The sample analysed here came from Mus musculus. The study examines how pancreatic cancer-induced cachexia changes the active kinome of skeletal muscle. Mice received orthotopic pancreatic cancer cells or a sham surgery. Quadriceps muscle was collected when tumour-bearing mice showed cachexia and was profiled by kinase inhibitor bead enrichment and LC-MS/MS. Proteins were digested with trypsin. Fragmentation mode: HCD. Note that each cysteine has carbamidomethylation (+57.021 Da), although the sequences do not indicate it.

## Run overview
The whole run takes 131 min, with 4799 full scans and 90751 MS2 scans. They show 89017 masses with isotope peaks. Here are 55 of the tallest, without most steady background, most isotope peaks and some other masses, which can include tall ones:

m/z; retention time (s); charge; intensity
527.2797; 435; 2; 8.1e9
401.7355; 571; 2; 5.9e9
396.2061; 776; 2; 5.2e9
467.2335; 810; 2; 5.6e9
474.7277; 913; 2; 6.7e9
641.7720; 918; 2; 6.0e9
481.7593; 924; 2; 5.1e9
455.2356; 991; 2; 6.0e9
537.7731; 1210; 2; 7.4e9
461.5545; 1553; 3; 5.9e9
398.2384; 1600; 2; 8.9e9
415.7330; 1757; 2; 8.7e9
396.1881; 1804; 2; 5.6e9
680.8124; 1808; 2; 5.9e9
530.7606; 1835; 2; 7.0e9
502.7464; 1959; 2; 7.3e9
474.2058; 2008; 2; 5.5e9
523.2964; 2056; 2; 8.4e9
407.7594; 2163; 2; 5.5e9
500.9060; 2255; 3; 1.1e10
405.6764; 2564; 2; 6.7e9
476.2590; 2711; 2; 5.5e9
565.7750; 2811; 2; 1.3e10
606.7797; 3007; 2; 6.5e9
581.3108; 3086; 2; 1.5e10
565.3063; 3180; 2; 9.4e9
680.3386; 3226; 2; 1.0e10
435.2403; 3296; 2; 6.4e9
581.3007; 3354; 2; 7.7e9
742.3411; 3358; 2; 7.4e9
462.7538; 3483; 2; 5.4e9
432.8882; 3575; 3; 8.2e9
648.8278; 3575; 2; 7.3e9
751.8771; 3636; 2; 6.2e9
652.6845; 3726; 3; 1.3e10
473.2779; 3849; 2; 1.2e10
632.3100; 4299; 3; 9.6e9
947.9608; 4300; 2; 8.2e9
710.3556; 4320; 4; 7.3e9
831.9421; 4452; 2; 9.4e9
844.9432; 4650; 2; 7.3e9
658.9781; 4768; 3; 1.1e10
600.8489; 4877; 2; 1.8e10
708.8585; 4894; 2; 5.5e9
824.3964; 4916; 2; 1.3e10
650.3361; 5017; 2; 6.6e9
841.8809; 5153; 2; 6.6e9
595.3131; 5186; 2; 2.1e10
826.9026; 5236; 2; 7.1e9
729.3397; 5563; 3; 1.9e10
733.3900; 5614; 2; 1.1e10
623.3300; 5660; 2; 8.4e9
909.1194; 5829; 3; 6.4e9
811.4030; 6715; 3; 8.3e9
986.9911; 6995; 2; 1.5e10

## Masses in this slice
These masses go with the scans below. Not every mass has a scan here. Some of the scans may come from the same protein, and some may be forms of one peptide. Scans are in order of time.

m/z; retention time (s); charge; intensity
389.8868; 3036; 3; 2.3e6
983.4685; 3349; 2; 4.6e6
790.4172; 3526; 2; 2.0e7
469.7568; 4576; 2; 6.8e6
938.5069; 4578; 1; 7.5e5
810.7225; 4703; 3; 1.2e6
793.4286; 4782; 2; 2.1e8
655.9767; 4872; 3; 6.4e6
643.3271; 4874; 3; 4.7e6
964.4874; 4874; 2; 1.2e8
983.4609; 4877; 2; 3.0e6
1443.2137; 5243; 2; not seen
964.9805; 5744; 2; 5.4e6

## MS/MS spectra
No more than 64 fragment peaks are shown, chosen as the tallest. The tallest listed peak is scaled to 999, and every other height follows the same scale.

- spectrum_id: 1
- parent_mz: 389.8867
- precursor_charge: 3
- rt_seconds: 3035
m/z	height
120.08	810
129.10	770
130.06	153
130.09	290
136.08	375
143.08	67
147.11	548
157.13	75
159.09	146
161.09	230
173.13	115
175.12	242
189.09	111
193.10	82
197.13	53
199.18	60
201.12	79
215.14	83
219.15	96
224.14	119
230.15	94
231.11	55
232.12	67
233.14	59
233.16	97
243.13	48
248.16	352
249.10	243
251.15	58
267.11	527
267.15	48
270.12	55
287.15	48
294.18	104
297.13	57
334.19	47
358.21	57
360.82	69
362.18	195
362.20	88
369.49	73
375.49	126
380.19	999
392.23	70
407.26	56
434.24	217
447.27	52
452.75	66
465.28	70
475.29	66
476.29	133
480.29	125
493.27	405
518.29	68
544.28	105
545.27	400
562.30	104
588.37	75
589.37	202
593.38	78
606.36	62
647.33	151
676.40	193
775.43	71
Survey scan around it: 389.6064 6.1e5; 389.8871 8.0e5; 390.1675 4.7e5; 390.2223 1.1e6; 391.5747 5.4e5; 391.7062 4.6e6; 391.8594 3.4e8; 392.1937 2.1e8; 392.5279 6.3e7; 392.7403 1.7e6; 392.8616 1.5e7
Annotation: y1 = 147.11 | y2 = 248.16 | y3 = 434.24 | y4 = 562.30 | b2 = 267.11 | b3 = 380.19 | b4 = 493.27 | b5 = 606.36 | y1-H2O = 129.10 | y1-NH3 = 130.09 | y2-H2O = 230.15 | y4-H2O = 544.28 | y4-NH3 = 545.27 | b2-H2O = 249.10 | b3-H2O = 362.18 | a4 = 465.28 | internal-HI = 251.15 | imm. W = 159.09
Best match: EHIIIQWTK (prob. 99%)

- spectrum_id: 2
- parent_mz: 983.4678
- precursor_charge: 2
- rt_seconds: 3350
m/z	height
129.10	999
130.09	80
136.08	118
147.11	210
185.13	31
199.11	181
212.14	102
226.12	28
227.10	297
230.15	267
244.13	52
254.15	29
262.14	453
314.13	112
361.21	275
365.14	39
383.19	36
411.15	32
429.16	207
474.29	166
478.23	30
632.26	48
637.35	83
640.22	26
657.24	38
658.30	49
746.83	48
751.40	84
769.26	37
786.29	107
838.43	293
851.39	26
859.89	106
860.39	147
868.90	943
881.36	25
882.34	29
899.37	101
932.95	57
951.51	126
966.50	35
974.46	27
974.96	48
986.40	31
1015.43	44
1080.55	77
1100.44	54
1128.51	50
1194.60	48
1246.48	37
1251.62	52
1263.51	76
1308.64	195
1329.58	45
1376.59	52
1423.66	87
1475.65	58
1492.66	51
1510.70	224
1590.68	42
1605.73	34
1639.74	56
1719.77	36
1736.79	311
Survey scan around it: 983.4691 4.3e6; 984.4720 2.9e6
Annotation: y1 = 147.11 | y2 = 262.14 | y3 = 361.21 | y4 = 474.29 | y5 = 637.35 | y6 = 751.40 | y7 = 838.43 | y8 = 951.51 | y9 = 1080.55 | y10 = 1194.60 | y11 = 1251.62 | y12 = 1308.64 | y13 = 1423.66 | y14 = 1510.70 | y15 = 1639.74 | y16 = 1736.79 | y16^2+ = 868.90 | y17^2+ = 932.95 | b2 = 230.15 | b6 = 658.30 | b10 = 1015.43 | b11 = 1128.51 | b13 = 1329.58 | b14 = 1492.66 | b14^2+ = 746.83 | b15 = 1605.73 | y1-H2O = 129.10 | y1-NH3 = 130.09 | y2-H2O = 244.13 | y16-NH3 = 1719.77 | y16-H2O^2+ = 859.89 | y16-NH3^2+ = 860.39 | b2-H2O = 212.14 | precursor-H2O^2+ = 974.46 | precursor-NH3^2+ = 974.96 | internal-PE-CO = 199.11 | internal-PE = 227.10 | internal-PES = 314.13 | internal-SNY = 365.14 | internal-PESD = 429.16 | internal-ISNY = 478.23 | imm. Y = 136.08
Best match: TKPESDGGNEISNYLVDK (prob. 99%)

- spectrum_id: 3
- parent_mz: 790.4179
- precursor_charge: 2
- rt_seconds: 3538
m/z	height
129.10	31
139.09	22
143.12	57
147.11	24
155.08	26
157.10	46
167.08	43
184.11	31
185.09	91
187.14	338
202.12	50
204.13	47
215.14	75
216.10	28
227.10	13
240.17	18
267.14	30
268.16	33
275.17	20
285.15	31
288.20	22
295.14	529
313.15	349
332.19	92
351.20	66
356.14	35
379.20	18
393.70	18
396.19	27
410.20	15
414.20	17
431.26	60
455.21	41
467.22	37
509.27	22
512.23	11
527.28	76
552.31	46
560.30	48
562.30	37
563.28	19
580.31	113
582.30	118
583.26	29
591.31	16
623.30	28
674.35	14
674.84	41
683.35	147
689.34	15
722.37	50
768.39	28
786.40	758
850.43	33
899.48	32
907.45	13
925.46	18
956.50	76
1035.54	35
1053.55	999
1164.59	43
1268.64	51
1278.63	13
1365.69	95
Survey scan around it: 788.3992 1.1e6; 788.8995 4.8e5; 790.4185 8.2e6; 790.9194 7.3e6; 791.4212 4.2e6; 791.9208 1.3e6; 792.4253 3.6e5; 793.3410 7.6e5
Annotation: y1 = 147.11 | y2 = 204.13 | y3 = 275.17 | y4 = 332.19 | y5 = 431.26 | y6 = 560.30 | y7 = 689.34 | y8 = 786.40 | y8^2+ = 393.70 | y9 = 899.48 | y10 = 956.50 | y11 = 1053.55 | y12^2+ = 591.31 | y13 = 1268.64 | y14 = 1365.69 | y14^2+ = 683.35 | b2 = 215.14 | b5 = 527.28 | y1-H2O = 129.10 | y8-H2O = 768.39 | y11-H2O = 1035.54 | y12-NH3 = 1164.59 | y12-H2O^2+ = 582.30 | y14-H2O^2+ = 674.35 | y14-NH3^2+ = 674.84 | b5-H2O = 509.27 | a2 = 187.14 | internal-PG = 155.08 | internal-VG = 157.10 | internal-PS-H2O = 167.08 | internal-PS = 185.09 | internal-SQ = 216.10 | internal-PE = 227.10 | internal-PGI = 268.16 | internal-VGAG = 285.15 | internal-PSQ-H2O = 295.14 | internal-PSQ = 313.15 | internal-PEE = 356.14 | internal-PSQP = 410.20 | internal-PEEV = 455.21 | internal-PSQPG = 467.22 | internal-PEEVG = 512.23 | internal-PSQPGI = 580.31 | internal-PGIPEE = 623.30
Best match: TIPSQPGIPEEVGAGK (prob. 99%)

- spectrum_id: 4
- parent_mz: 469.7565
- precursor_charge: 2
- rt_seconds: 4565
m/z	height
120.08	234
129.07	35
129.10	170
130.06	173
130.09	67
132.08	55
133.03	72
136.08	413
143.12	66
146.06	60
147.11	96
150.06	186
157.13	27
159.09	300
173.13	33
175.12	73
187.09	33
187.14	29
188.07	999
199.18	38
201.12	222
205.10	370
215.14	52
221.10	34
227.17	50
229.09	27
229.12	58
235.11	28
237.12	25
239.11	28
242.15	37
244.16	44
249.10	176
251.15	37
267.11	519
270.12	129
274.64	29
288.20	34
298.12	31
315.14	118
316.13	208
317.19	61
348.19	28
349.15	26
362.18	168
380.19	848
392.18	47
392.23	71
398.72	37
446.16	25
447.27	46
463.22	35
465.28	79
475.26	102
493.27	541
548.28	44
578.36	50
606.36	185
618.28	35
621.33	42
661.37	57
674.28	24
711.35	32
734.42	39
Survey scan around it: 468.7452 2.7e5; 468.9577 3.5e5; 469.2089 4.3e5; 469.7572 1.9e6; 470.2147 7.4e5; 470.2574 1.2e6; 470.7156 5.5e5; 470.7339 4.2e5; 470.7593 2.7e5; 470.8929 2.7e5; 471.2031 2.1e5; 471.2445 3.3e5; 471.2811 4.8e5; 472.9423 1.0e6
Compared with scan 1, this peptide measures about 229.14 Da lighter. Shared peaks include that scan's b2, b3, b4 and b5. Moved by the same mass: scan 1's y3 to 205.10 (y1 here).
Annotation: y1 = 205.10 | b2 = 267.11 | b3 = 380.19 | b4 = 493.27 | b5 = 606.36 | b6 = 734.42 | y1-H2O = 187.09 | y2-H2O = 315.14 | y2-NH3 = 316.13 | b2-H2O = 249.10 | b3-H2O = 362.18 | b4-H2O = 475.26 | a2 = 239.11 | a4 = 465.28 | a5 = 578.36 | internal-II-CO = 199.18 | internal-II = 227.17 | internal-IQ = 242.15 | internal-HI = 251.15 | imm. W = 159.09
Best match: EHIIIQW (prob. 98%)

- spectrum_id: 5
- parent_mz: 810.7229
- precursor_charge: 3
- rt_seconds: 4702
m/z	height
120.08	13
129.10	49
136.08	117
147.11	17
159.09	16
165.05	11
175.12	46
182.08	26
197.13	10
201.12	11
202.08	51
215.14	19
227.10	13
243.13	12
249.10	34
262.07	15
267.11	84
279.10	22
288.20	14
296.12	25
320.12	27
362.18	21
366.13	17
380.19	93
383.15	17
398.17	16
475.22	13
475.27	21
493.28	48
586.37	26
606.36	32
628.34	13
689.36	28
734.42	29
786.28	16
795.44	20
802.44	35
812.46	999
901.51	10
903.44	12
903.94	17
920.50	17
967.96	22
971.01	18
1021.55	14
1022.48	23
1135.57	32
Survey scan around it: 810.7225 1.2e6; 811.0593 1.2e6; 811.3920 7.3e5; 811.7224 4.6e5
Relative to scan 1, the neutral mass is about 1262.51 Da heavier. The peaks in common include that scan's b2, b3, b4 and b5.
Annotation: y1 = 182.08 | y2 = 296.12 | y3 = 383.15 | b2 = 267.11 | b3 = 380.19 | b4 = 493.28 | b5 = 606.36 | b6 = 734.42 | b7 = 920.50 | b8 = 1021.55 | b16^2+ = 903.44 | b17^2+ = 967.96 | y2-NH3 = 279.10 | y3-NH3 = 366.13 | b2-H2O = 249.10 | b3-H2O = 362.18 | b4-H2O = 475.27 | imm. Y = 136.08 | imm. W = 159.09 | b16^2+ iso1 = 903.94
Best match: EHIIIQWTKPESDGGNEISNY (prob. 99%)

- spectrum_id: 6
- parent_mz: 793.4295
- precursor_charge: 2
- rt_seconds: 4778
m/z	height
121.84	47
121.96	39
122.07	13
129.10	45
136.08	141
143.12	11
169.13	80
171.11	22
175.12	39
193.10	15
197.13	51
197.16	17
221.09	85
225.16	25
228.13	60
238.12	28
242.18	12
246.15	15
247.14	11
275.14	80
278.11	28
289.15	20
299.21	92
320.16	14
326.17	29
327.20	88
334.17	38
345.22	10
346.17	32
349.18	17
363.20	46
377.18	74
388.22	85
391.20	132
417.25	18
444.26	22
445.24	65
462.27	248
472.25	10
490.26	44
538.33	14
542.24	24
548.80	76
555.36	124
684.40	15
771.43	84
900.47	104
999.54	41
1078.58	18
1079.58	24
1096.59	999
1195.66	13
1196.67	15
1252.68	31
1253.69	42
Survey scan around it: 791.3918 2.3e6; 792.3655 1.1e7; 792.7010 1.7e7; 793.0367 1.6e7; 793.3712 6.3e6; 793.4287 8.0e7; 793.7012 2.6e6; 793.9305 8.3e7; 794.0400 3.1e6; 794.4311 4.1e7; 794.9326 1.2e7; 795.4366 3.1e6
Annotation: y1 = 175.12 | y2 = 246.15 | y3 = 345.22 | y5 = 555.36 | y6 = 684.40 | y7 = 771.43 | y8 = 900.47 | y9 = 999.54 | y10 = 1096.59 | y10^2+ = 548.80 | y11 = 1195.66 | y12 = 1252.68 | b2 = 221.09 | b3 = 334.17 | b4 = 391.20 | b5 = 490.26 | y5-NH3 = 538.33 | y10-H2O = 1078.58 | y10-NH3 = 1079.58 | b5-H2O = 472.25 | a2 = 193.10 | a4 = 363.20 | a5 = 462.27 | internal-GL-CO = 143.12 | internal-VP-CO = 169.13 | internal-GL = 171.11 | internal-VP = 197.13 | internal-GLG = 228.13 | internal-PVE = 326.17 | internal-GLGV = 327.20 | internal-PVESE = 542.24 | imm. Y = 136.08 | y11 iso1 = 1196.67 | y12 iso1 = 1253.69
Best match: YGLGVPVESEPIVAR (prob. 99%)

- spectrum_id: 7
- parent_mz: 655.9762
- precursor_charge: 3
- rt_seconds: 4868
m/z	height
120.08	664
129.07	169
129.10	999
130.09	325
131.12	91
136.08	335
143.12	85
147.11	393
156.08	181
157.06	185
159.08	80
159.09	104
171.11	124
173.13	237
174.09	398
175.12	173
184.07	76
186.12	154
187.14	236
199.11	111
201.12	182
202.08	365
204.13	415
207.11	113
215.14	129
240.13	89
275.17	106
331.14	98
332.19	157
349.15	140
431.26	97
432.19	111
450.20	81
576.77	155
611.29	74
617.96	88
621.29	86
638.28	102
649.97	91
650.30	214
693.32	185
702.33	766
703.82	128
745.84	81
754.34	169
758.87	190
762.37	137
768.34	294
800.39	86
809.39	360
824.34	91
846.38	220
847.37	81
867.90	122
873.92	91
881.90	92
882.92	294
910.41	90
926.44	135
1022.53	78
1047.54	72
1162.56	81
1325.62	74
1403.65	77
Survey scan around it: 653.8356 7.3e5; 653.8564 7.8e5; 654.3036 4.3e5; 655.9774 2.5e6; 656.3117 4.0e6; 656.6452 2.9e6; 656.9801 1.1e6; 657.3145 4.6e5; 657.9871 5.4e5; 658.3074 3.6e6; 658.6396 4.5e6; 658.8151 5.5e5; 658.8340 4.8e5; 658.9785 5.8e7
Against scan 3, this peptide measures about 386.09 Da heavier. Recurring here: that scan's y1, y2, y3, y4 and y5.
Annotation: y1 = 147.11 | y2 = 204.13 | y3 = 275.17 | y4 = 332.19 | y5 = 431.26 | y8 = 824.34 | y14 = 1403.65 | y14^2+ = 702.33 | y15^2+ = 758.87 | y16^2+ = 809.39 | y17^2+ = 882.92 | y18^2+ = 926.44 | y18^3+ = 617.96 | b2 = 202.08 | b3 = 349.15 | b4 = 450.20 | y1-H2O = 129.10 | y1-NH3 = 130.09 | y2-H2O = 186.12 | y14-H2O^2+ = 693.32 | y16-H2O^2+ = 800.39 | y17-H2O^2+ = 873.92 | b2-H2O = 184.07 | b3-H2O = 331.14 | b4-H2O = 432.19 | a2 = 174.09 | precursor-H2O^3+ = 649.97 | precursor-NH3^3+ = 650.30 | internal-GA = 129.07 | internal-GI-CO = 143.12 | internal-GI = 171.11 | internal-TI-CO = 187.14 | internal-TI = 215.14 | imm. F = 120.08
Best match: NSFTIPSQPGIPEEVGAGK and a calcium ion in place of two protons (+37.947 Da), position not fixed by the fragments (prob. 90%)

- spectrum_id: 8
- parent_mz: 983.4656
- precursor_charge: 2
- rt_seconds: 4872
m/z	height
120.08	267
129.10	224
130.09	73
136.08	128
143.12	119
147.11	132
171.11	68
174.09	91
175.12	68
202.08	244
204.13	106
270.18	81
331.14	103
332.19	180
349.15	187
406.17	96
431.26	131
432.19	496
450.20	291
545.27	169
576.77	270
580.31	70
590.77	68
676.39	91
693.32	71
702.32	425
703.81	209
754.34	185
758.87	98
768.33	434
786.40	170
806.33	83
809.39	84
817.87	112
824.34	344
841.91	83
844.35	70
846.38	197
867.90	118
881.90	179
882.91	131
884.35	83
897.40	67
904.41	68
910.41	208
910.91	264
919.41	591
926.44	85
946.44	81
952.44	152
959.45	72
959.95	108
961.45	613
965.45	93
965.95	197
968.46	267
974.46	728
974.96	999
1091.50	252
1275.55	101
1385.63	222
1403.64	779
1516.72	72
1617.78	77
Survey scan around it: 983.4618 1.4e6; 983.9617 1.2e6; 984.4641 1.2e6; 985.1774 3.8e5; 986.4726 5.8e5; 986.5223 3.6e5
Same neutral mass as scan 7, in a different charge state and at about the same time. A modification may sit on another residue here, which would move the fragments between the two sites. Shared peaks include that scan's y5, y8, y14, y14^2+, y15^2+, y16^2+, y17^2+ and y18^2+.
Annotation: y1 = 147.11 | y2 = 204.13 | y4 = 332.19 | y5 = 431.26 | y8 = 824.34 | y11 = 1091.50 | y14 = 1403.64 | y14^2+ = 702.32 | y15 = 1516.72 | y15^2+ = 758.87 | y16 = 1617.78 | y16^2+ = 809.39 | y17^2+ = 882.91 | y18^2+ = 926.44 | b2 = 202.08 | b3 = 349.15 | b4 = 450.20 | y1-H2O = 129.10 | y1-NH3 = 130.09 | y8-H2O = 806.33 | y9-H2O = 919.41 | y14-H2O = 1385.63 | y14-H2O^2+ = 693.32 | b3-H2O = 331.14 | b4-H2O = 432.19 | b5-H2O = 545.27 | a2 = 174.09 | precursor-H2O^2+ = 974.46 | precursor-NH3^2+ = 974.96 | internal-GI-CO = 143.12 | internal-GI = 171.11 | internal-PSQPGI = 580.31 | imm. F = 120.08
Best match: NSFTIPSQPGIPEEVGAGK and a potassium ion in place of a proton (+37.956 Da), position not fixed by the fragments (prob. 90%)

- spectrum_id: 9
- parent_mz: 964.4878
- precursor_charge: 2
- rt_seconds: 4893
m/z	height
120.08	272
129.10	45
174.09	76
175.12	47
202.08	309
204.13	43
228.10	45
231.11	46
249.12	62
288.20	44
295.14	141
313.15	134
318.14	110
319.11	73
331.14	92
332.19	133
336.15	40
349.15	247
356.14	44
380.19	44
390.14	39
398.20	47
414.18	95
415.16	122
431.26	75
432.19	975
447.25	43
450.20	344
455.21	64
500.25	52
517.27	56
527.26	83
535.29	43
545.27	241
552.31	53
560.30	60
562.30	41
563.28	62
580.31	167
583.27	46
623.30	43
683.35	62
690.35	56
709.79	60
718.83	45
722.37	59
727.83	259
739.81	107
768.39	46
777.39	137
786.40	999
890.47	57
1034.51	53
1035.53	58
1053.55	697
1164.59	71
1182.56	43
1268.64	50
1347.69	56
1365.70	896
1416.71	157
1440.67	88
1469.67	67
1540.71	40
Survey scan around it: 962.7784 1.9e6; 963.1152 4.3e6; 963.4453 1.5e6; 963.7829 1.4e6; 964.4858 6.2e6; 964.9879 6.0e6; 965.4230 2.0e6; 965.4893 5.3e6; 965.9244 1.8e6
Compared with scan 7, the neutral mass is about 37.95 Da lighter. Shared peaks include scan 7's b2, b3, b4, y2, y4 and y5. Shifted by that mass, divided by the ion's charge: scan 7's y8 to 786.40, y14 to 1365.70, y14^2+ to 683.35.
Annotation: y2 = 204.13 | y4 = 332.19 | y5 = 431.26 | y6 = 560.30 | y8 = 786.40 | y11 = 1053.55 | y13 = 1268.64 | y14 = 1365.70 | y14^2+ = 683.35 | b2 = 202.08 | b3 = 349.15 | b4 = 450.20 | b5 = 563.28 | y1-H2O = 129.10 | y8-H2O = 768.39 | y12-NH3 = 1164.59 | y14-H2O = 1347.69 | b3-H2O = 331.14 | b4-H2O = 432.19 | b5-H2O = 545.27 | a2 = 174.09 | a5 = 535.29 | internal-FT-H2O = 231.11 | internal-FT = 249.12 | internal-PSQ-H2O = 295.14 | internal-PSQ = 313.15 | internal-SFT-H2O = 318.14 | internal-SFT = 336.15 | internal-PEE = 356.14 | internal-PEEV = 455.21 | internal-PSQPGI = 580.31 | internal-PEEVGA = 583.27 | internal-PGIPEE = 623.30 | imm. F = 120.08
Best match: NSFTIPSQPGIPEEVGAGK (prob. 99%)

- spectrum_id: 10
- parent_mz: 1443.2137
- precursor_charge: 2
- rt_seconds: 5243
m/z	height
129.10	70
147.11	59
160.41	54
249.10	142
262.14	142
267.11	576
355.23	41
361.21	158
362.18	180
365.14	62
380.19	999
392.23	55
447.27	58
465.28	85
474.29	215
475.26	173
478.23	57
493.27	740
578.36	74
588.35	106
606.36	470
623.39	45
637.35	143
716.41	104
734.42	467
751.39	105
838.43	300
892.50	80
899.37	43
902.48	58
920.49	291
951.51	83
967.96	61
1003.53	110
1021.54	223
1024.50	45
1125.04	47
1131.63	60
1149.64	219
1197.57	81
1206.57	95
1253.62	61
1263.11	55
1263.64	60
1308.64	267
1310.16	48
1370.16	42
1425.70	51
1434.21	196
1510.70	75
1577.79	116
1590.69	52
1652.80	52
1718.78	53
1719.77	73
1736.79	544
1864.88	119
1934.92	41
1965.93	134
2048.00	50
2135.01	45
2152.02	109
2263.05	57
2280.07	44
Against scan 5, the neutral mass is about 455.27 Da heavier. The peaks in common include scan 5's b2, b3, b4, b5, b6, b7, b8 and b17^2+. Shifted by that mass: scan 5's y1 to 637.35 (y5 here), y2 to 751.39 (y6 here), y3 to 838.43 (y7 here).
Annotation: y1 = 147.11 | y2 = 262.14 | y3 = 361.21 | y4 = 474.29 | y5 = 637.35 | y6 = 751.39 | y7 = 838.43 | y8 = 951.51 | y12 = 1308.64 | y14 = 1510.70 | y16 = 1736.79 | y17 = 1864.88 | y18 = 1965.93 | y19 = 2152.02 | y20 = 2280.07 | y22^2+ = 1253.62 | y23^2+ = 1310.16 | b2 = 267.11 | b3 = 380.19 | b4 = 493.27 | b5 = 606.36 | b6 = 734.42 | b7 = 920.49 | b8 = 1021.54 | b9 = 1149.64 | b13 = 1577.79 | b17 = 1934.92 | b17^2+ = 967.96 | b18 = 2048.00 | b18^2+ = 1024.50 | b20^2+ = 1125.04 | b21^2+ = 1206.57 | b22^2+ = 1263.11 | b24^2+ = 1370.16 | y1-H2O = 129.10 | y16-H2O = 1718.78 | y16-NH3 = 1719.77 | y20-NH3 = 2263.05 | b2-H2O = 249.10 | b3-H2O = 362.18 | b4-H2O = 475.26 | b5-H2O = 588.35 | b6-H2O = 716.41 | b7-H2O = 902.48 | b8-H2O = 1003.53 | b9-H2O = 1131.63 | b21-H2O^2+ = 1197.57 | a4 = 465.28 | a5 = 578.36 | a7 = 892.50 | precursor-H2O^2+ = 1434.21 | internal-IIQ = 355.23 | internal-SNY = 365.14 | internal-ISNY = 478.23
Best match: EHIIIQWTKPESDGGNEISNYLVDK (prob. 99%)

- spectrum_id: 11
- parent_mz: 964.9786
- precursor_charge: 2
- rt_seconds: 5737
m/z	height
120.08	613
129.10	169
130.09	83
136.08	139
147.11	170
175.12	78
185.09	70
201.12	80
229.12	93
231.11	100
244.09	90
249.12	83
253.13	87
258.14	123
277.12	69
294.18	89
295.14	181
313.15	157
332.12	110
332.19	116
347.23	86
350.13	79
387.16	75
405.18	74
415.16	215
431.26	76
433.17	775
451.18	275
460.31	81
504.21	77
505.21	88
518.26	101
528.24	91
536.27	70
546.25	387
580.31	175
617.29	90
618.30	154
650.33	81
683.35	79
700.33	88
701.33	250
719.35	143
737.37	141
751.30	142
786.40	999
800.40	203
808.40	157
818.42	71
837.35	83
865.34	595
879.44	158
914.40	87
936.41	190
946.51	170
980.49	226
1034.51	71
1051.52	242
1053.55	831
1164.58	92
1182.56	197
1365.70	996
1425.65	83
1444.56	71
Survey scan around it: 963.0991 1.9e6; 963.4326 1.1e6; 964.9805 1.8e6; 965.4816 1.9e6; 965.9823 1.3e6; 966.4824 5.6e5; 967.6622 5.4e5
Relative to scan 9, the neutral mass is about 0.98 Da heavier. Recurring here: that scan's y4, y5, y8, y11, y14 and y14^2+. Shifted by that mass: scan 9's b3 to 350.13, b4 to 451.18.
Annotation: y1 = 147.11 | y4 = 332.19 | y5 = 431.26 | y8 = 786.40 | y11 = 1053.55 | y14 = 1365.70 | y14^2+ = 683.35 | b3 = 350.13 | b4 = 451.18 | y1-H2O = 129.10 | y1-NH3 = 130.09 | y3-NH3 = 258.14 | y12-NH3 = 1164.58 | b3-H2O = 332.12 | b4-H2O = 433.17 | b5-H2O = 546.25 | internal-PS = 185.09 | internal-EV-CO = 201.12 | internal-EV = 229.12 | internal-FT-H2O = 231.11 | internal-FT = 249.12 | internal-PSQ-H2O = 295.14 | internal-PSQ = 313.15 | internal-PSQPGI = 580.31 | imm. F = 120.08
Best match: N(+0.98)SFTIPSQPGIPEEVGAGK (prob. 90%)

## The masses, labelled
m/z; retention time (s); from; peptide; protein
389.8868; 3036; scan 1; EHIIIQWTK; Ttn
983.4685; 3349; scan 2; TKPESDGGNEISNYLVDK; Ttn
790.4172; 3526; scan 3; TIPSQPGIPEEVGAGK; Ttn
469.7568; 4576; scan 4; EHIIIQW; Ttn
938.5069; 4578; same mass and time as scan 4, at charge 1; EHIIIQW; Ttn
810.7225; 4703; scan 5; EHIIIQWTKPESDGGNEISNY; Ttn
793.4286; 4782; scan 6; YGLGVPVESEPIVAR; Ttn
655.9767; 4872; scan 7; NSFTIPSQPGIPEEVGAGK + a calcium ion in place of two protons (+37.947 Da) (site open); Ttn
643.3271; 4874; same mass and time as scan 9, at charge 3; NSFTIPSQPGIPEEVGAGK; Ttn
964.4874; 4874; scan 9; NSFTIPSQPGIPEEVGAGK; Ttn
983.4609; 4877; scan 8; NSFTIPSQPGIPEEVGAGK + a potassium ion in place of a proton (+37.956 Da) (site open); Ttn
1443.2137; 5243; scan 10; EHIIIQWTKPESDGGNEISNYLVDK; Ttn
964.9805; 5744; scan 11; N(+0.98)SFTIPSQPGIPEEVGAGK; Ttn

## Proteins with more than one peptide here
- Scans 1, 2, 3, 4, 5, 6, 7, 8, 9, 10 and 11: 8 peptides of Titin (Ttn, A2ASS6). These scans cover residues 31009-31067 of its 35213 residues.